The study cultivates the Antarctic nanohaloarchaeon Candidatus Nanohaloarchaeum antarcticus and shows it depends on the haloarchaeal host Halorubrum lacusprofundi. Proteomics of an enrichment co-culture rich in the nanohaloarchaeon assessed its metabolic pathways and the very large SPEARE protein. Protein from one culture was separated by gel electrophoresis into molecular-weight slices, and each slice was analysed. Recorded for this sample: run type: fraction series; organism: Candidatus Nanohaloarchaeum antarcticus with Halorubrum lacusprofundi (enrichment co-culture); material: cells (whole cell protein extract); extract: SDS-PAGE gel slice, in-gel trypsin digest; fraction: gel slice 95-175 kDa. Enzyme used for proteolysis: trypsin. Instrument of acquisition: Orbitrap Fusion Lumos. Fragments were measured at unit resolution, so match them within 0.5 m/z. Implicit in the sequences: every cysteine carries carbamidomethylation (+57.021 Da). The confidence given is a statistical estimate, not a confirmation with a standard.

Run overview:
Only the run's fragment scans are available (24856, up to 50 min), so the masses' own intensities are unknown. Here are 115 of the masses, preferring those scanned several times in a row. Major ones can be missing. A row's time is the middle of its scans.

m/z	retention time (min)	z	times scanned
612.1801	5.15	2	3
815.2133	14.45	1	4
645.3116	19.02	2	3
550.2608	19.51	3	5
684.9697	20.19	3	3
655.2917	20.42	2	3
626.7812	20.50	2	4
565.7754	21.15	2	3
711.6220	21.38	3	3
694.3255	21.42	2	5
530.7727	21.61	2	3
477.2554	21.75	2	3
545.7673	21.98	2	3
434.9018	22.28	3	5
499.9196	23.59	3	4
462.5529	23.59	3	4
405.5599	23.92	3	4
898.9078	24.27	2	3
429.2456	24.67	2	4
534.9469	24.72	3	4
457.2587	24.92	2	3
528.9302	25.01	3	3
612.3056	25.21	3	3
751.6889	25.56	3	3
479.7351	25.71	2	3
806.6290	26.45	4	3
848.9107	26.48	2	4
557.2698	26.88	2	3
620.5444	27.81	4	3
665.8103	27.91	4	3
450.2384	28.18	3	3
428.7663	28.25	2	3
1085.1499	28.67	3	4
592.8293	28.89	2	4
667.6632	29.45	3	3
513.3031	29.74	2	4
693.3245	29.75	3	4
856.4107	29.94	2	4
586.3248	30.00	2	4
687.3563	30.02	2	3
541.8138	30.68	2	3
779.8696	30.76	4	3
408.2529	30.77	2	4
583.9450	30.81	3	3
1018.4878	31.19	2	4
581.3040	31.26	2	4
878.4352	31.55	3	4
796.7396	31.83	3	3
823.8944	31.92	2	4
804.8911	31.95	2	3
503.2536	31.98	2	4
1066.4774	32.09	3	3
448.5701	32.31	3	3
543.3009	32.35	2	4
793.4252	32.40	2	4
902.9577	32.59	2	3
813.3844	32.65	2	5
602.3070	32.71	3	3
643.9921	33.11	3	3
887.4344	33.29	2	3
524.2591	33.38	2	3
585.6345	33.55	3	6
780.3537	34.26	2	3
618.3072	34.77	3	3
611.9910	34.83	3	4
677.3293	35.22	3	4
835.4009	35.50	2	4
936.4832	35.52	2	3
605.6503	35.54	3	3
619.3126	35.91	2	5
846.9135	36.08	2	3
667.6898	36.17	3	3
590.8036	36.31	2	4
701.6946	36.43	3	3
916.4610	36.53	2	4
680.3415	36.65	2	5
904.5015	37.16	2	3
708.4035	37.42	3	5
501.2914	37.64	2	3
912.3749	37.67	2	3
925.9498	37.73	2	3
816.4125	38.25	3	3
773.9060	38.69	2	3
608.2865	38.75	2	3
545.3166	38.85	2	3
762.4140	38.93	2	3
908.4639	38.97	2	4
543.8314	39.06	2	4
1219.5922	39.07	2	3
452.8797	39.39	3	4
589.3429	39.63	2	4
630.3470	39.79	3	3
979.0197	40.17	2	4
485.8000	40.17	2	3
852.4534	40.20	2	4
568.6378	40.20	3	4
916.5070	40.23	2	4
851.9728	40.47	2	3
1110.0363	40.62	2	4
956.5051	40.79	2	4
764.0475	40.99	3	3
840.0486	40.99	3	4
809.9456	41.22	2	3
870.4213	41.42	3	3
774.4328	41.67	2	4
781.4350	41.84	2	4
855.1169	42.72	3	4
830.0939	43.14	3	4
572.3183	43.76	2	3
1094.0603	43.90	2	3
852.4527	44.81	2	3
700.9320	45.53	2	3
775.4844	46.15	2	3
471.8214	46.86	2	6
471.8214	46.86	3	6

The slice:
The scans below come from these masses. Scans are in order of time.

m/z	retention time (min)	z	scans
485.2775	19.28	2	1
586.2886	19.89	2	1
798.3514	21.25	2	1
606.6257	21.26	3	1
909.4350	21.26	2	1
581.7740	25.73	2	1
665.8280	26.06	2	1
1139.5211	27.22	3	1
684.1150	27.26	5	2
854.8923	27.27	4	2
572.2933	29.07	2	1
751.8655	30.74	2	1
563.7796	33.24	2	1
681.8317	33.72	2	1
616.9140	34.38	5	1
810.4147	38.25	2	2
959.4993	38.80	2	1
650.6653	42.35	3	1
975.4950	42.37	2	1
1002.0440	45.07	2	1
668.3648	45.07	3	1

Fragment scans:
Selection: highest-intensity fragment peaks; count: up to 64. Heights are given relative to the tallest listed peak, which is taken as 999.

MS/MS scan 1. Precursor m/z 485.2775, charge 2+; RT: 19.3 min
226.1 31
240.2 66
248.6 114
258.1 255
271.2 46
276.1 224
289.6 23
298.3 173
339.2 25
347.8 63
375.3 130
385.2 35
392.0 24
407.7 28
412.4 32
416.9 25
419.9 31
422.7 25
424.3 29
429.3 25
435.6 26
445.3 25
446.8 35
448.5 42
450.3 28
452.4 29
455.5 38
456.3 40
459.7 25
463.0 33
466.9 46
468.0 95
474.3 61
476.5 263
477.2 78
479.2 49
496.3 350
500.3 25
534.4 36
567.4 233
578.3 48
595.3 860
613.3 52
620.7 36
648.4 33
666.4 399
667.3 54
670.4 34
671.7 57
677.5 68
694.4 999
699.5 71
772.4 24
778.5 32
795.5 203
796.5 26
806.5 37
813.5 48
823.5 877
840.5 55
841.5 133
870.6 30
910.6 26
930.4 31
Putative IDs:
1. RNPQVVEK (99%)
Fragment ions: [(276.1, "y2"), (375.3, "y3"), (474.3, "y4"), (699.5, "y6"), (813.5, "y7"), (271.2, "b2"), (496.3, "b4"), (248.6, "b4++"), (595.3, "b5"), (298.3, "b5++"), (694.4, "b6"), (823.5, "b7"), (258.1, "y2-H2O"), (456.3, "y4-H2O"), (479.2, "b4-NH3"), (578.3, "b5-NH3"), (677.5, "b6-NH3"), (806.5, "b7-NH3"), (567.4, "a5"), (666.4, "a6"), (795.5, "y7-H2O or a7"), (476.5, "prec-H2O++")]

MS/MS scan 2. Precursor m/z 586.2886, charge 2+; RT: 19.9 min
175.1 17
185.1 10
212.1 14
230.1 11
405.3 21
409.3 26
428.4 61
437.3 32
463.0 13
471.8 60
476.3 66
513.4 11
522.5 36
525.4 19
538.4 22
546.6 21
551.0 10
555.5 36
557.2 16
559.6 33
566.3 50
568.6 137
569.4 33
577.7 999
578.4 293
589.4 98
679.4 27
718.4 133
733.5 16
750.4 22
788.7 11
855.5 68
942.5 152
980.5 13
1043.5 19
Putative IDs:
1. QTSHELATER (99%)
Fragment ions: [(175.1, "y1"), (405.3, "y3"), (476.3, "y4"), (589.4, "y5"), (718.4, "y6"), (855.5, "y7"), (428.4, "y7++"), (942.5, "y8"), (471.8, "y8++"), (522.5, "y9++"), (230.1, "b2"), (212.1, "b2-H2O"), (437.3, "b4-NH3"), (566.3, "b5-NH3"), (679.4, "b6-NH3"), (750.4, "b7-NH3"), (980.5, "b9-NH3"), (577.7, "prec-H2O++")]

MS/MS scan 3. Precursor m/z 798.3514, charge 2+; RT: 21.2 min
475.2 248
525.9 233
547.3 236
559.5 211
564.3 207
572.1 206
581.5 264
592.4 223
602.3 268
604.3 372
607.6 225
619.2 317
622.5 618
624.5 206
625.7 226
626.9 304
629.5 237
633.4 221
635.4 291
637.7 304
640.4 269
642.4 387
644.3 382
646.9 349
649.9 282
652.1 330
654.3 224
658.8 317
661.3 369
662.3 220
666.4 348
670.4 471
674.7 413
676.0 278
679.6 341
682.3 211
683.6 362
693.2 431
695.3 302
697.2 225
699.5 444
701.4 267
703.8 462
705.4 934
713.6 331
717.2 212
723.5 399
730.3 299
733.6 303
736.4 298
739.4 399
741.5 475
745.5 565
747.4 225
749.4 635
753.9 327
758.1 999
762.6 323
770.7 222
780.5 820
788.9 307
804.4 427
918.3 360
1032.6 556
Putative IDs:
1. ADETM(ox)NNVTEAQTR (99%)
Fragment ions: [(475.2, "y4"), (604.3, "y5"), (804.4, "y7"), (1032.6, "y9"), (564.3, "b5"), (705.4, "y6 or y12++")]

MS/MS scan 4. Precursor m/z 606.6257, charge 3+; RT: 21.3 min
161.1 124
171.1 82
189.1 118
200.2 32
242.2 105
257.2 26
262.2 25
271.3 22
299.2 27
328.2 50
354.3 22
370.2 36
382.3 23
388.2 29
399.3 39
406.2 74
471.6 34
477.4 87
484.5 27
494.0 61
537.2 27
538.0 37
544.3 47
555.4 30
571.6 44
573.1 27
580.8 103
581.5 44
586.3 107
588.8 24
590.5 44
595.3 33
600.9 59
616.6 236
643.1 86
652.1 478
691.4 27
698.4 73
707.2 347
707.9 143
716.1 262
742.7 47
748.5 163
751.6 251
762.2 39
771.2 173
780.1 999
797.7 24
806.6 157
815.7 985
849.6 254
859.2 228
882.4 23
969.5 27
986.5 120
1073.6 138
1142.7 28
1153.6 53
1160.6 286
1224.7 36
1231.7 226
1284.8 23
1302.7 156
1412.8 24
Putative IDs:
1. TSAGAQAASSHTGTLAGSDK (99%)
Fragment ions: [(262.2, "y2"), (406.2, "y4"), (477.4, "y5"), (590.5, "y6"), (691.4, "y7"), (748.5, "y8"), (849.6, "y9"), (986.5, "y10"), (494.0, "y10++"), (1073.6, "y11"), (1160.6, "y12"), (580.8, "y12++"), (1231.7, "y13"), (616.6, "y13++"), (1302.7, "y14"), (652.1, "y14++"), (716.1, "y15++"), (751.6, "y16++"), (780.1, "y17++"), (815.7, "y18++"), (859.2, "y19++"), (189.1, "b2"), (969.5, "b11"), (1412.8, "b16"), (707.2, "b16++"), (1142.7, "y12-H2O"), (1284.8, "y14-H2O"), (643.1, "y14-H2O++"), (771.2, "y17-H2O++"), (806.6, "y18-H2O++"), (171.1, "b2-H2O"), (242.2, "b3-H2O"), (299.2, "b4-H2O"), (370.2, "b5-H2O"), (555.4, "b13-H2O++"), (161.1, "a2")]

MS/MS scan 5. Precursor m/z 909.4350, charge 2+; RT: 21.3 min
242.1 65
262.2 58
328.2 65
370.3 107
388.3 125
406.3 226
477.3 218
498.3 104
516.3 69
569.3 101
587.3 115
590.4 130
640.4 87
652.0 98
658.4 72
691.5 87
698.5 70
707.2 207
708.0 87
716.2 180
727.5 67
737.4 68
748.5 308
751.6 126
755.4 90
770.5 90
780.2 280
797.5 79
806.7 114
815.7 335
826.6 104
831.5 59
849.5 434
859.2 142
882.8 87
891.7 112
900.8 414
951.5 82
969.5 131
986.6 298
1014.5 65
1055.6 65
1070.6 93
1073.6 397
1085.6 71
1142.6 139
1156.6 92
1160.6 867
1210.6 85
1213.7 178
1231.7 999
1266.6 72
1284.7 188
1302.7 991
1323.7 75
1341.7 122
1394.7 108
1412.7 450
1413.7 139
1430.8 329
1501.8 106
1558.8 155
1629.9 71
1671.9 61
Same neutral mass as scan 4, in a different charge state and at about the same time. Recurring here: scan 4's y13, y14, y14++, y15++, y16++, y17++, y18++ and y19++.
Putative IDs:
1. TSAGAQAASSHTGTLAGSDK (99%)
Fragment ions: [(262.2, "y2"), (406.3, "y4"), (477.3, "y5"), (590.4, "y6"), (691.5, "y7"), (748.5, "y8"), (849.5, "y9"), (986.6, "y10"), (1073.6, "y11"), (1160.6, "y12"), (1231.7, "y13"), (1302.7, "y14"), (652.0, "y14++"), (1430.8, "y15"), (716.2, "y15++"), (1501.8, "y16"), (751.6, "y16++"), (1558.8, "y17"), (780.2, "y17++"), (1629.9, "y18"), (815.7, "y18++"), (859.2, "y19++"), (388.3, "b5"), (516.3, "b6"), (587.3, "b7"), (658.4, "b8"), (969.5, "b11"), (1070.6, "b12"), (1341.7, "b15"), (1412.7, "b16"), (1671.9, "b19"), (831.5, "y9-H2O"), (1055.6, "y11-H2O"), (1142.6, "y12-H2O"), (1213.7, "y13-H2O"), (1284.7, "y14-H2O"), (806.7, "y18-H2O++"), (242.1, "b3-H2O"), (370.3, "b5-H2O"), (498.3, "b6-H2O"), (569.3, "b7-H2O"), (640.4, "b8-H2O"), (727.5, "b9-H2O"), (951.5, "b11-H2O"), (1210.6, "b14-H2O"), (1323.7, "b15-H2O"), (1394.7, "b16-H2O"), (707.2, "b16++ or y15-H2O++"), (900.8, "prec-H2O++")]

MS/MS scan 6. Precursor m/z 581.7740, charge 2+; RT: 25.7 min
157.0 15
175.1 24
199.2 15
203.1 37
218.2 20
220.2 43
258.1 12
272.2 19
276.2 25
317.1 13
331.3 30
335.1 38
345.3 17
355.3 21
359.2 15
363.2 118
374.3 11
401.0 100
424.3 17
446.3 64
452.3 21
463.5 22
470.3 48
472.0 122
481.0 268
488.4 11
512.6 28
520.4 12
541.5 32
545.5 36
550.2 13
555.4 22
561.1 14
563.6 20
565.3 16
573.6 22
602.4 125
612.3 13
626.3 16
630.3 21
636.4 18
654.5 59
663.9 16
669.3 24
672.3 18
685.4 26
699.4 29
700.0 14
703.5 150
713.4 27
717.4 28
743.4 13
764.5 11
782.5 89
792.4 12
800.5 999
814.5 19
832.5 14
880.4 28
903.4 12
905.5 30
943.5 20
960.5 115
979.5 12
Putative IDs:
1. SDCPTGVDLAK (99%)
Fragment ions: [(331.3, "y3"), (446.3, "y4"), (545.5, "y5"), (602.4, "y6"), (703.5, "y7"), (800.5, "y8"), (401.0, "y8++"), (960.5, "y9"), (481.0, "y9++"), (203.1, "b2"), (363.2, "b3"), (717.4, "b7"), (685.4, "y7-H2O"), (782.5, "y8-H2O"), (472.0, "y9-H2O++"), (699.4, "b7-H2O"), (175.1, "a2"), (335.1, "a3")]

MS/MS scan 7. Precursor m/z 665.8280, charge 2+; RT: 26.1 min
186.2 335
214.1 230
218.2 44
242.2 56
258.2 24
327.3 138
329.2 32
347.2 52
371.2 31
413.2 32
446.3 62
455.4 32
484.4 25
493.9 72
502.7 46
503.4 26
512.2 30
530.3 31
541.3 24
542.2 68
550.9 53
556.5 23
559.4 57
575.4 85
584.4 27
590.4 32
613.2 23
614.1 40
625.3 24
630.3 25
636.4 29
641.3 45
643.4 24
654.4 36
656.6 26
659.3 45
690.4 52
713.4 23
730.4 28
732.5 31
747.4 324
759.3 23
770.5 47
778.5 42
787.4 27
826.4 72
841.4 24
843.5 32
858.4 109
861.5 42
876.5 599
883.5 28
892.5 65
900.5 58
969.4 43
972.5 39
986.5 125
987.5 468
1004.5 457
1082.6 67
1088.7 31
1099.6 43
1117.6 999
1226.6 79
Putative IDs:
1. NVLQEGDEVEAK (99%)
Fragment ions: [(218.2, "y2"), (347.2, "y3"), (446.3, "y4"), (575.4, "y5"), (690.4, "y6"), (747.4, "y7"), (876.5, "y8"), (1004.5, "y9"), (1117.6, "y10"), (559.4, "y10++"), (214.1, "b2"), (327.3, "b3"), (455.4, "b4"), (584.4, "b5"), (641.3, "b6"), (329.2, "y3-H2O"), (730.4, "y7-NH3"), (858.4, "y8-H2O"), (986.5, "y9-H2O"), (987.5, "y9-NH3"), (1099.6, "y10-H2O"), (186.2, "a2"), (556.5, "a5")]

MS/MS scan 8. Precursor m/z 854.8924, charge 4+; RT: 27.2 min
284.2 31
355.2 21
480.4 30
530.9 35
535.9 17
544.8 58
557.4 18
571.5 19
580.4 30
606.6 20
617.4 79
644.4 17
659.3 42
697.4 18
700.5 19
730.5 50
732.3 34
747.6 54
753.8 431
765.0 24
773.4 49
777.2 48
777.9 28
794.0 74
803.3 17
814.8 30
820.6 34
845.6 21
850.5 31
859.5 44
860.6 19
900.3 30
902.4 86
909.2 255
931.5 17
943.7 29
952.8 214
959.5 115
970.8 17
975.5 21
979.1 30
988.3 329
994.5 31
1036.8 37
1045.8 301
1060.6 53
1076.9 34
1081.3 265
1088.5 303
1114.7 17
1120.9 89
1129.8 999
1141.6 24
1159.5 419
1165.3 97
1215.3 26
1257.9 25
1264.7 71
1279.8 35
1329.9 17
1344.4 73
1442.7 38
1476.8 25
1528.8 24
Putative IDs:
1. LDRDGSEEGEAPADASPSRPDFEEEIGKQER (99%)
Fragment ions: [(617.4, "y5"), (730.5, "y6"), (859.5, "y7"), (1264.7, "y10"), (1476.8, "y12"), (909.2, "y15++"), (952.8, "y16++"), (988.3, "y17++"), (1045.8, "y18++"), (1081.3, "y19++"), (1129.8, "y20++"), (753.8, "y20+++"), (1165.3, "y21++"), (557.4, "b5"), (644.4, "b6"), (773.4, "b7"), (902.4, "b8"), (959.5, "b9"), (480.4, "b9++"), (1088.5, "b10"), (544.8, "b10++"), (1159.5, "b11"), (580.4, "b11++"), (1442.7, "b14"), (1076.9, "b21++"), (1215.3, "b23++"), (1279.8, "b24++"), (1344.4, "b25++"), (979.1, "y17-H2O++"), (1120.9, "y20-H2O++"), (850.5, "prec-H2O++++"), (860.6, "y7 iso1")]

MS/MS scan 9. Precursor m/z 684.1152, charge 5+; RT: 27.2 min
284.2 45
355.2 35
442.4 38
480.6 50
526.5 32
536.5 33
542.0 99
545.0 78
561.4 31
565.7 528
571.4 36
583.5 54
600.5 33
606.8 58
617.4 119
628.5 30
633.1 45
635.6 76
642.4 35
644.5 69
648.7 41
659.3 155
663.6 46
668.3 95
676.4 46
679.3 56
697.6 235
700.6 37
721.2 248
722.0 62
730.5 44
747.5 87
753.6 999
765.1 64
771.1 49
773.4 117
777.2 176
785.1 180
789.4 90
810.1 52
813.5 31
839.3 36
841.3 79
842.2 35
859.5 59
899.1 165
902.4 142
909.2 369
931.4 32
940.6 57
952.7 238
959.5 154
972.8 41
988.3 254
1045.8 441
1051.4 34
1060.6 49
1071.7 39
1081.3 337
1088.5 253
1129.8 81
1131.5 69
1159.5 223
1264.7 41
The same neutral mass as scan 8, in a different charge state and at about the same time. Recurring here: scan 8's y10, y15++, y16++, y17++, y18++, y19++, y20++ and y20+++.
Putative IDs:
1. LDRDGSEEGEAPADASPSRPDFEEEIGKQER (99%)
Fragment ions: [(617.4, "y5"), (730.5, "y6"), (859.5, "y7"), (1264.7, "y10"), (909.2, "y15++"), (952.7, "y16++"), (988.3, "y17++"), (659.3, "y17+++"), (1045.8, "y18++"), (697.6, "y18+++"), (1081.3, "y19++"), (721.2, "y19+++"), (1129.8, "y20++"), (753.6, "y20+++"), (777.2, "y21+++"), (773.4, "b7"), (902.4, "b8"), (959.5, "b9"), (1088.5, "b10"), (1159.5, "b11"), (931.4, "a9"), (1131.5, "a11")]

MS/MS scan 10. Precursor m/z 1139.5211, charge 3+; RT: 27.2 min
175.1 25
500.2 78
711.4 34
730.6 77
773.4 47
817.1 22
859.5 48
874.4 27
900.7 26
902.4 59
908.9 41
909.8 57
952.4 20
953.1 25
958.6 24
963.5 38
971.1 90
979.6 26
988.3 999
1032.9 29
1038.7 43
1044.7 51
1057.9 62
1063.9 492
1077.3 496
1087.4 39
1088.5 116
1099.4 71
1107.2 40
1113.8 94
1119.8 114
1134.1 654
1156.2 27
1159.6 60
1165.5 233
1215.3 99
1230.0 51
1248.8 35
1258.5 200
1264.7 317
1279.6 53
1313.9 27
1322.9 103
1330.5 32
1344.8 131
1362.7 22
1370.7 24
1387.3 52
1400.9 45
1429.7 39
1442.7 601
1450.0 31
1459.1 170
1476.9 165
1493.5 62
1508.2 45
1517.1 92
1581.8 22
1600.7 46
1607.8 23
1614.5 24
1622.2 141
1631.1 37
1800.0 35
The same neutral mass as scan 8, in a different charge state and at about the same time. Recurring here: that scan's b24++, y6, y7, y10, y12, y15++, y17++ and y21++.
Putative IDs:
1. LDRDGSEEGEAPADASPSRPDFEEEIGKQER (99%)
Fragment ions: [(175.1, "y1"), (730.6, "y6"), (859.5, "y7"), (1264.7, "y10"), (1476.9, "y12"), (817.1, "y13++"), (908.9, "y15++"), (988.3, "y17++"), (1165.5, "y21++"), (1230.0, "y22++"), (1258.5, "y23++"), (1322.9, "y24++"), (1387.3, "y25++"), (1459.1, "y27++"), (1517.1, "y28++"), (1063.9, "y29+++"), (500.2, "b4"), (773.4, "b7"), (902.4, "b8"), (1088.5, "b10"), (1159.6, "b11"), (1442.7, "b14"), (1600.7, "b16"), (971.1, "b19++"), (1077.3, "b21++"), (1215.3, "b23++"), (1279.6, "b24++"), (1400.9, "b26++"), (1493.5, "b28++"), (1622.2, "b30++"), (1362.7, "y11-NH3"), (1800.0, "y15-NH3"), (1156.2, "y21-H2O++"), (874.4, "a8")]

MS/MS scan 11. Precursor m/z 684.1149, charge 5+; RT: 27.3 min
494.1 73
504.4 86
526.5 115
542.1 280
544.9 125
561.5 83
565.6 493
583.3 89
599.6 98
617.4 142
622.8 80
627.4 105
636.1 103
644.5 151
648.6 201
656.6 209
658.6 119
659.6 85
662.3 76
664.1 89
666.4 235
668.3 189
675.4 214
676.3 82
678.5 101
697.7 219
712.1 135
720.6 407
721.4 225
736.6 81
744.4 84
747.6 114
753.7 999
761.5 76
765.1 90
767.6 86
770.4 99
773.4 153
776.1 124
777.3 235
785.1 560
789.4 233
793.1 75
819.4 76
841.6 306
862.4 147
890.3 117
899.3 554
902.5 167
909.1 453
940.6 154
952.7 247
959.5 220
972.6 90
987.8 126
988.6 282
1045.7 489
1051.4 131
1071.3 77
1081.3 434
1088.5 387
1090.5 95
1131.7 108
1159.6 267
Same precursor as scan 9 and at about the same time. Recurring here: scan 9's b10, b11, y5, y15++, y16++, y18++, y19++ and y20+++.
Putative IDs:
1. LDRDGSEEGEAPADASPSRPDFEEEIGKQER (90%)
Fragment ions: [(617.4, "y5"), (988.6, "y8"), (909.1, "y15++"), (952.7, "y16++"), (1045.7, "y18++"), (1081.3, "y19++"), (753.7, "y20+++"), (773.4, "b7"), (902.5, "b8"), (959.5, "b9"), (1088.5, "b10"), (544.9, "b10++"), (1159.6, "b11")]

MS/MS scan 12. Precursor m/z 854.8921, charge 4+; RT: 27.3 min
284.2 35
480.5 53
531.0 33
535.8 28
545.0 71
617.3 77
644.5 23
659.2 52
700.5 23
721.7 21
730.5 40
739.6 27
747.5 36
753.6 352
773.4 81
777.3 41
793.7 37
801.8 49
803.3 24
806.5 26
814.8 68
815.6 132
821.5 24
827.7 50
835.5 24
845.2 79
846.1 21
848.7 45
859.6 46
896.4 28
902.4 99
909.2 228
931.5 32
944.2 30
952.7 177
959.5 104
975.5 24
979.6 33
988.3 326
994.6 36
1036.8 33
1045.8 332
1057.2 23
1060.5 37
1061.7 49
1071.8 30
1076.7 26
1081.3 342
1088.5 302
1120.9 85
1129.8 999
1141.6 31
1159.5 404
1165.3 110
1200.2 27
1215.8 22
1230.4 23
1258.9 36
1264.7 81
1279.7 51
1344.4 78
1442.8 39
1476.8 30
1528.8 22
Same neutral mass as scan 9, at another charge and at about the same time. Shared peaks include scan 9's y10, y15++, y16++, y17++, y18++, y19++, y20++ and y20+++.
Putative IDs:
1. LDRDGSEEGEAPADASPSRPDFEEEIGKQER (99%)
Fragment ions: [(617.3, "y5"), (730.5, "y6"), (859.6, "y7"), (1264.7, "y10"), (1476.8, "y12"), (909.2, "y15++"), (952.7, "y16++"), (988.3, "y17++"), (1045.8, "y18++"), (1081.3, "y19++"), (1129.8, "y20++"), (753.6, "y20+++"), (1165.3, "y21++"), (644.5, "b6"), (773.4, "b7"), (902.4, "b8"), (959.5, "b9"), (1088.5, "b10"), (545.0, "b10++"), (1159.5, "b11"), (1442.8, "b14"), (1279.7, "b24++"), (1344.4, "b25++"), (931.5, "a9"), (1060.5, "a10"), (1120.9, "y20-H2O++ or y20-NH3++")]

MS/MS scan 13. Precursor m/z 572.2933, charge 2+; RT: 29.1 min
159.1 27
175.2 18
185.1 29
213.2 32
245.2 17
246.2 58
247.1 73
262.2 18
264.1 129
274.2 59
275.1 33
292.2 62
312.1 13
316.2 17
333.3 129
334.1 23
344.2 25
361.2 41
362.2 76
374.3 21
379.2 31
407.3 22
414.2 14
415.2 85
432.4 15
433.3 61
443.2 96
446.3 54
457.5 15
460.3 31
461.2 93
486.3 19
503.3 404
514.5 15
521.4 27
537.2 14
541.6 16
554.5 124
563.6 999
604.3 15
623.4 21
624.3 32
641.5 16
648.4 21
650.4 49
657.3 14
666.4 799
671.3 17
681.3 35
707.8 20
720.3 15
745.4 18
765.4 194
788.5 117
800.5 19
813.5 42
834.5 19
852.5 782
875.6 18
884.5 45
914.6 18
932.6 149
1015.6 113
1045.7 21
Putative IDs:
1. QYSVYGIASR (99%)
Fragment ions: [(175.2, "y1"), (262.2, "y2"), (333.3, "y3"), (446.3, "y4"), (503.3, "y5"), (666.4, "y6"), (765.4, "y7"), (852.5, "y8"), (1015.6, "y9"), (292.2, "b2"), (379.2, "b3"), (648.4, "y6-H2O"), (374.3, "y7-H2O++"), (274.2, "b2-H2O"), (361.2, "b3-H2O"), (362.2, "b3-NH3"), (460.3, "b4-H2O"), (461.2, "b4-NH3"), (623.4, "b5-H2O"), (624.3, "b5-NH3"), (681.3, "b6-NH3"), (264.1, "a2"), (563.6, "prec-H2O++")]

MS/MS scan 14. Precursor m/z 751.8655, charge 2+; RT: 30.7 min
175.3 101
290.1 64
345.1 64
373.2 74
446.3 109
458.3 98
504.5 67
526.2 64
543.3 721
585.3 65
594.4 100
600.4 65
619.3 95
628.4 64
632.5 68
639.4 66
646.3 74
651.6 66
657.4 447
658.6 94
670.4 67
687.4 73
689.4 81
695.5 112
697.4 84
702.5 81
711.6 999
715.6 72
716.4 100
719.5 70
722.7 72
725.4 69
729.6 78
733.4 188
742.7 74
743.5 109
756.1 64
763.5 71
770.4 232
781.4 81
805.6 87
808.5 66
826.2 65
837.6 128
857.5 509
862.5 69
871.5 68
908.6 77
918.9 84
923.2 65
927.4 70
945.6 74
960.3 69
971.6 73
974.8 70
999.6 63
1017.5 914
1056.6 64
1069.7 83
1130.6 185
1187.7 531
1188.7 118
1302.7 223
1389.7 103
Putative IDs:
1. LSN(deam)GLCSLNPGVDR (98%)
Fragment ions: [(175.3, "y1"), (290.1, "y2"), (446.3, "y4"), (543.3, "y5"), (657.4, "y6"), (770.4, "y7"), (857.5, "y8"), (1017.5, "y9"), (1130.6, "y10"), (1187.7, "y11"), (594.4, "y11++"), (1302.7, "y12"), (1389.7, "y13"), (695.5, "y13++"), (373.2, "b4"), (646.3, "b6"), (733.4, "b7"), (526.2, "y5-NH3"), (639.4, "y6-H2O"), (999.6, "y9-H2O"), (628.4, "b6-H2O"), (716.4, "b7-NH3"), (458.3, "a5"), (658.6, "y6 iso1"), (1188.7, "y11 iso1")]

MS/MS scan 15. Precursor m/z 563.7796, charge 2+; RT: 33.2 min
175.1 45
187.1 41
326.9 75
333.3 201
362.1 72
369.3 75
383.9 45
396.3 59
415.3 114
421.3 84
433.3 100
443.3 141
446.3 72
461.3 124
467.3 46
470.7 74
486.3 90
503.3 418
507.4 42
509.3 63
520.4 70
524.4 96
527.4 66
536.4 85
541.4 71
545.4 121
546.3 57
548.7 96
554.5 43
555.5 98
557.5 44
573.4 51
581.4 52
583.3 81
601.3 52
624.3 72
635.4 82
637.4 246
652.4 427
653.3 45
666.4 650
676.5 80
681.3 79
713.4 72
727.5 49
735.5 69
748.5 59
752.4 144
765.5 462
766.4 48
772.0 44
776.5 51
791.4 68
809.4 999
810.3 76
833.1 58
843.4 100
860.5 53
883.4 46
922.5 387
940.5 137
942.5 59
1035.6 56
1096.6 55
Compared with scan 13, this peptide measures about 17.03 Da lighter. Recurring here: scan 13's y1, y3, y4, y5, y6 and y7. Moved by the same mass: that scan's b3 to 362.1.
Putative IDs:
1. (pyro)-QYSVYGIASR (99%)
Fragment ions: [(175.1, "y1"), (333.3, "y3"), (446.3, "y4"), (503.3, "y5"), (666.4, "y6"), (765.5, "y7"), (362.1, "b3"), (461.3, "b4"), (624.3, "b5"), (681.3, "b6"), (486.3, "y5-NH3"), (748.5, "y7-NH3"), (443.3, "b4-H2O"), (776.5, "b7-H2O"), (433.3, "a4")]

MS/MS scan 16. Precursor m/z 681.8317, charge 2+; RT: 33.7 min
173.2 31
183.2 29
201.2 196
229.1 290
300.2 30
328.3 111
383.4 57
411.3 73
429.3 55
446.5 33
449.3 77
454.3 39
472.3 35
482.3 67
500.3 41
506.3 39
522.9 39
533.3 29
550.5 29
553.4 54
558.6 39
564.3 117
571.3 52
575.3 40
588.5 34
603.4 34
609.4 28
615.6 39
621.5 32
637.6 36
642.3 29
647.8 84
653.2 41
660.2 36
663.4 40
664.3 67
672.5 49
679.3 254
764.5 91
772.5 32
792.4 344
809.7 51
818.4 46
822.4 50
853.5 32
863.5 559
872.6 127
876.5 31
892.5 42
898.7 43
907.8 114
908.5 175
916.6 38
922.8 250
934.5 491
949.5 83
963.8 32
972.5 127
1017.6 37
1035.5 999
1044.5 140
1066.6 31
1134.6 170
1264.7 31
Putative IDs:
1. DLVTAALDDCAAK (99%)
Fragment ions: [(449.3, "y4"), (564.3, "y5"), (679.3, "y6"), (792.4, "y7"), (863.5, "y8"), (934.5, "y9"), (1035.5, "y10"), (1134.6, "y11"), (229.1, "b2"), (328.3, "b3"), (429.3, "b4"), (500.3, "b5"), (571.3, "b6"), (1017.6, "y10-H2O"), (411.3, "b4-H2O"), (482.3, "b5-H2O"), (553.4, "b6-H2O"), (300.2, "a3"), (472.3, "a5"), (201.2, "a2 or y2-NH3")]

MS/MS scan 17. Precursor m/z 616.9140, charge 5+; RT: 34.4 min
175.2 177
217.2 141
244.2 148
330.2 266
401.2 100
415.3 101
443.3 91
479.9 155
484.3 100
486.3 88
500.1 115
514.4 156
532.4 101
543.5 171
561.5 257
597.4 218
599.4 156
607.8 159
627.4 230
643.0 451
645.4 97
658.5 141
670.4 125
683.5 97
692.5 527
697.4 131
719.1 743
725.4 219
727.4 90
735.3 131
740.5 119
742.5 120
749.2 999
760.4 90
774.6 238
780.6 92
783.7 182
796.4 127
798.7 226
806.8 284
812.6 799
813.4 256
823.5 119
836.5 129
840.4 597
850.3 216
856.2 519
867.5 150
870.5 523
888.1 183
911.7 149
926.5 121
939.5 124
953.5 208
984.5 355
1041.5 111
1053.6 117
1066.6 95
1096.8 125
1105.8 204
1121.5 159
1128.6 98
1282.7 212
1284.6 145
Putative IDs:
1. AMSELLPKEELQDVLVYHNPDDGNKPK with an M+1 precursor (98%)
Fragment ions: [(244.2, "y2"), (486.3, "y4"), (543.5, "y5"), (658.5, "y6"), (984.5, "y9"), (1121.5, "y10"), (561.5, "y10++"), (1284.6, "y11"), (643.0, "y11++"), (692.5, "y12++"), (749.2, "y13++"), (798.7, "y14++"), (856.2, "y15++"), (1041.5, "y18++"), (812.6, "y21+++"), (850.3, "y22+++"), (888.1, "y23+++"), (532.4, "b5"), (645.4, "b6"), (742.5, "b7"), (1128.6, "b10"), (401.2, "b4-H2O"), (514.4, "b5-H2O"), (627.4, "b6-H2O"), (783.7, "b14-H2O++"), (175.2, "a2"), (870.5, "y8 or b8"), (1096.8, "b19-H2O++ or y19-H2O++"), (1105.8, "y19++ or b19++")]

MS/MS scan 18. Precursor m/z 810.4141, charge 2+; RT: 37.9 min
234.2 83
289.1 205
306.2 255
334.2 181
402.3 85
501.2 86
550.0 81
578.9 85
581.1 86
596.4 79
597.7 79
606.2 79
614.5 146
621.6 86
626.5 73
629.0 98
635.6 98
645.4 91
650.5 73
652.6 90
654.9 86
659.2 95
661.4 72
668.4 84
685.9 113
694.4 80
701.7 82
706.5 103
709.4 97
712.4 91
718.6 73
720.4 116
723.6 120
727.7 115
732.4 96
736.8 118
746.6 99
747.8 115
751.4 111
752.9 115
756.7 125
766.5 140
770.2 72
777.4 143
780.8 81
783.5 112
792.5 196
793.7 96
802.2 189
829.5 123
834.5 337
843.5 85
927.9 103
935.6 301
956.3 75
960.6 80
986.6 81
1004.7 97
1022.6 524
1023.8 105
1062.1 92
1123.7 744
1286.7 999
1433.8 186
Putative IDs:
1. WFYTSTGYLVIGGR (99%)
Fragment ions: [(289.1, "y3"), (402.3, "y4"), (614.5, "y6"), (777.4, "y7"), (834.5, "y8"), (935.6, "y9"), (1022.6, "y10"), (1123.7, "y11"), (1286.7, "y12"), (1433.8, "y13"), (334.2, "b2"), (843.5, "b7"), (596.4, "y6-H2O"), (306.2, "a2"), (1023.8, "y10 iso1")]

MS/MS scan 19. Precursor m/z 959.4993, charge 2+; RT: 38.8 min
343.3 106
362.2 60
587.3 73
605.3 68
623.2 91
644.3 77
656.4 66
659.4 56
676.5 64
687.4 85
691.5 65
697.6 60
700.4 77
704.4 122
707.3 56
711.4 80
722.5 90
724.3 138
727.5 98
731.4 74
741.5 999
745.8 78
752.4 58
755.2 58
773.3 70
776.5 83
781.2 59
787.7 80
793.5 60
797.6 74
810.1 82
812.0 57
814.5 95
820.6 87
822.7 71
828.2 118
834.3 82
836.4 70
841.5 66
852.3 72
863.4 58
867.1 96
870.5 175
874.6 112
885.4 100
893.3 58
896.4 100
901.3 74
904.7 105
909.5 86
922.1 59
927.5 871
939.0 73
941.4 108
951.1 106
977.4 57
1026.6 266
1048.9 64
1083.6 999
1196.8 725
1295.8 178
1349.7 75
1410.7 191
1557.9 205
Putative IDs:
1. SSSVFDVLGVGEPPTAISR (99%)
Fragment ions: [(644.3, "y6"), (741.5, "y7"), (870.5, "y8"), (927.5, "y9"), (1026.6, "y10"), (1083.6, "y11"), (1196.8, "y12"), (1295.8, "y13"), (1410.7, "y14"), (1557.9, "y15"), (623.2, "b6"), (722.5, "b7"), (909.5, "y9-H2O"), (343.3, "b4-H2O"), (605.3, "b6-H2O"), (704.4, "b7-H2O")]

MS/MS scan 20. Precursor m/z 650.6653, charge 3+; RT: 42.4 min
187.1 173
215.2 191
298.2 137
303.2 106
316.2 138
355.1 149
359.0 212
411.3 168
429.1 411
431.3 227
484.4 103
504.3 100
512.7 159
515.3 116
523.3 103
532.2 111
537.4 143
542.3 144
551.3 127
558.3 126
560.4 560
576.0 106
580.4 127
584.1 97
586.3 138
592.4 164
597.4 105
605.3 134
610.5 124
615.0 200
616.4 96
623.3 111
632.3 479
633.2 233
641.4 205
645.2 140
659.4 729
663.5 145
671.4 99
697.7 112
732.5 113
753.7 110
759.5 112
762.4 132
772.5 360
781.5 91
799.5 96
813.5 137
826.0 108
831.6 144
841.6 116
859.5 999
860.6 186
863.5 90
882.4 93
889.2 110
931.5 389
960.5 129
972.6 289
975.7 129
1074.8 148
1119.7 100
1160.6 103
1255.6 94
Putative IDs:
1. DVTIEGTDFLSLVEQGAR (99%)
Fragment ions: [(303.2, "y3"), (431.3, "y4"), (560.4, "y5"), (659.4, "y6"), (772.5, "y7"), (859.5, "y8"), (972.6, "y9"), (1119.7, "y10"), (215.2, "b2"), (316.2, "b3"), (429.1, "b4"), (558.3, "b5"), (831.6, "b8"), (542.3, "y5-H2O"), (641.4, "y6-H2O"), (841.6, "y8-H2O"), (298.2, "b3-H2O"), (411.3, "b4-H2O"), (597.4, "b6-H2O"), (813.5, "b8-H2O"), (960.5, "b9-H2O"), (537.4, "b10-H2O++"), (1160.6, "b11-H2O"), (187.1, "a2"), (860.6, "y8 iso1")]

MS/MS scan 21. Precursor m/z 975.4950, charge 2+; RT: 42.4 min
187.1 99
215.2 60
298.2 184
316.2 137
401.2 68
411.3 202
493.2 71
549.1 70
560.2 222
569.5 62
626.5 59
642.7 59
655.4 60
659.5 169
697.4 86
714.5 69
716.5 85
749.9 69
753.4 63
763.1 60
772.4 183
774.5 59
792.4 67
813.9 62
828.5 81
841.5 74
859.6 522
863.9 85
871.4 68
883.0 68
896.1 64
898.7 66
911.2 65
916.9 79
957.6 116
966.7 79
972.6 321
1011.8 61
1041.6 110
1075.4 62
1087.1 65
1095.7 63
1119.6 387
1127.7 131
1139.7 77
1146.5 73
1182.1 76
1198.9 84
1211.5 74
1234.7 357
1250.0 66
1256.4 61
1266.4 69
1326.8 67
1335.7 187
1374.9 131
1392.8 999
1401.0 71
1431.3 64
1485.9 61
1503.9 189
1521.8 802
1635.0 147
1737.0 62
The same neutral mass as scan 20, at another charge and at about the same time. Recurring here: scan 20's b2, b3, y5, y6, y7, y8, y9 and y10.
Putative IDs:
1. DVTIEGTDFLSLVEQGAR (99%)
Fragment ions: [(560.2, "y5"), (659.5, "y6"), (772.4, "y7"), (859.6, "y8"), (972.6, "y9"), (1119.6, "y10"), (1234.7, "y11"), (1335.7, "y12"), (1392.8, "y13"), (1521.8, "y14"), (1635.0, "y15"), (215.2, "b2"), (316.2, "b3"), (716.5, "b7"), (841.5, "y8-H2O"), (1503.9, "y14-H2O"), (298.2, "b3-H2O"), (411.3, "b4-H2O"), (187.1, "a2"), (401.2, "a4"), (966.7, "prec-H2O++")]

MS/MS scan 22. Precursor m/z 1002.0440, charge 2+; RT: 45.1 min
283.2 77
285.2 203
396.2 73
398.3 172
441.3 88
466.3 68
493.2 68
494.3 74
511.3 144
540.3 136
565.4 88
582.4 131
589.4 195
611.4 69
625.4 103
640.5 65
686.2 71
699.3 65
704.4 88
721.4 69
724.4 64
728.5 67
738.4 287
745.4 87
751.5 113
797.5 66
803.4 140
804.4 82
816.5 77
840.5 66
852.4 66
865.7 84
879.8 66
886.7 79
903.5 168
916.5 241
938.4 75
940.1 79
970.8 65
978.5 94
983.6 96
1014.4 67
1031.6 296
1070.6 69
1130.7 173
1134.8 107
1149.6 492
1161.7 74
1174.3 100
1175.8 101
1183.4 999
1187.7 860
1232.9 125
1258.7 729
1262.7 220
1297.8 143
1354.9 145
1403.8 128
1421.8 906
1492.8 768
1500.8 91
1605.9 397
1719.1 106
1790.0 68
Putative IDs:
1. NVALLAYAGVDLVDETLAR (99%)
Fragment ions: [(589.4, "y5"), (704.4, "y6"), (803.4, "y7"), (916.5, "y8"), (1031.6, "y9"), (1130.7, "y10"), (1187.7, "y11"), (1258.7, "y12"), (1421.8, "y13"), (1492.8, "y14"), (1605.9, "y15"), (1719.1, "y16"), (1790.0, "y17"), (285.2, "b3"), (398.3, "b4"), (511.3, "b5"), (582.4, "b6"), (745.4, "b7"), (816.5, "b8"), (1014.4, "y9-NH3"), (1403.8, "y13-H2O"), (886.7, "y17-H2O++"), (494.3, "b5-NH3"), (565.4, "b6-NH3"), (728.5, "b7-NH3"), (1070.6, "b11-NH3"), (804.4, "y7 iso1")]

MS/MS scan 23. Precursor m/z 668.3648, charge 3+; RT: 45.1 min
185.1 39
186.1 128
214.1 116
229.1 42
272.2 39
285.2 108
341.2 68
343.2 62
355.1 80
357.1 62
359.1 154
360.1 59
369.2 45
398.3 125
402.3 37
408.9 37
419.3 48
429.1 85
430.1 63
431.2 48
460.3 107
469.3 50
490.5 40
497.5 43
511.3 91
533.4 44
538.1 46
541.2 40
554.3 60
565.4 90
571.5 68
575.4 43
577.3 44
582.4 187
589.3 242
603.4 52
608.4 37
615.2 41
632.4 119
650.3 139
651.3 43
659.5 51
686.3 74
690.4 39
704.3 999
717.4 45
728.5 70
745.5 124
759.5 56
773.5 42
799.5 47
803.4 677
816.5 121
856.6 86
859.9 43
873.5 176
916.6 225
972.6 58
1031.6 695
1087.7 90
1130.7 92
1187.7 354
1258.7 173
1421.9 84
The same neutral mass as scan 22, in a different charge state and at about the same time. Recurring here: that scan's y6, y7, y8, y9, y10, y11, y12 and y13.
Putative IDs:
1. NVALLAYAGVDLVDETLAR (99%)
Fragment ions: [(460.3, "y4"), (589.3, "y5"), (704.3, "y6"), (803.4, "y7"), (402.3, "y7++"), (916.6, "y8"), (1031.6, "y9"), (1130.7, "y10"), (1187.7, "y11"), (1258.7, "y12"), (1421.9, "y13"), (859.9, "y16++"), (214.1, "b2"), (285.2, "b3"), (398.3, "b4"), (511.3, "b5"), (582.4, "b6"), (745.5, "b7"), (816.5, "b8"), (873.5, "b9"), (972.6, "b10"), (1087.7, "b11"), (650.3, "b13++"), (229.1, "y2-NH3"), (686.3, "y6-H2O"), (565.4, "b6-NH3"), (728.5, "b7-NH3"), (799.5, "b8-NH3"), (186.1, "a2"), (717.4, "a7")]

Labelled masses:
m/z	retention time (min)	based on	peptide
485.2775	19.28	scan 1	RNPQVVEK
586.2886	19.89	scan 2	QTSHELATER
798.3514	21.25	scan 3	ADETM(ox)NNVTEAQTR
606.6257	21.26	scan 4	TSAGAQAASSHTGTLAGSDK
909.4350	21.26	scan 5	TSAGAQAASSHTGTLAGSDK
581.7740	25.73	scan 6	SDCPTGVDLAK
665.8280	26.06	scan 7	NVLQEGDEVEAK
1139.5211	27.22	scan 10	LDRDGSEEGEAPADASPSRPDFEEEIGKQER
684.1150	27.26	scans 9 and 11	LDRDGSEEGEAPADASPSRPDFEEEIGKQER
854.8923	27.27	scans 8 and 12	LDRDGSEEGEAPADASPSRPDFEEEIGKQER
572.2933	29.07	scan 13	QYSVYGIASR
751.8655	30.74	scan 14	LSN(deam)GLCSLNPGVDR
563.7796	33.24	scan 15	(pyro)-QYSVYGIASR
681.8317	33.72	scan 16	DLVTAALDDCAAK
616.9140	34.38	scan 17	AMSELLPKEELQDVLVYHNPDDGNKPK with an M+1 precursor
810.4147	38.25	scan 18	WFYTSTGYLVIGGR
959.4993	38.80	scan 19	SSSVFDVLGVGEPPTAISR
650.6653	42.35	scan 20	DVTIEGTDFLSLVEQGAR
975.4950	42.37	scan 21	DVTIEGTDFLSLVEQGAR
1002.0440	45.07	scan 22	NVALLAYAGVDLVDETLAR
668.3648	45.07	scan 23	NVALLAYAGVDLVDETLAR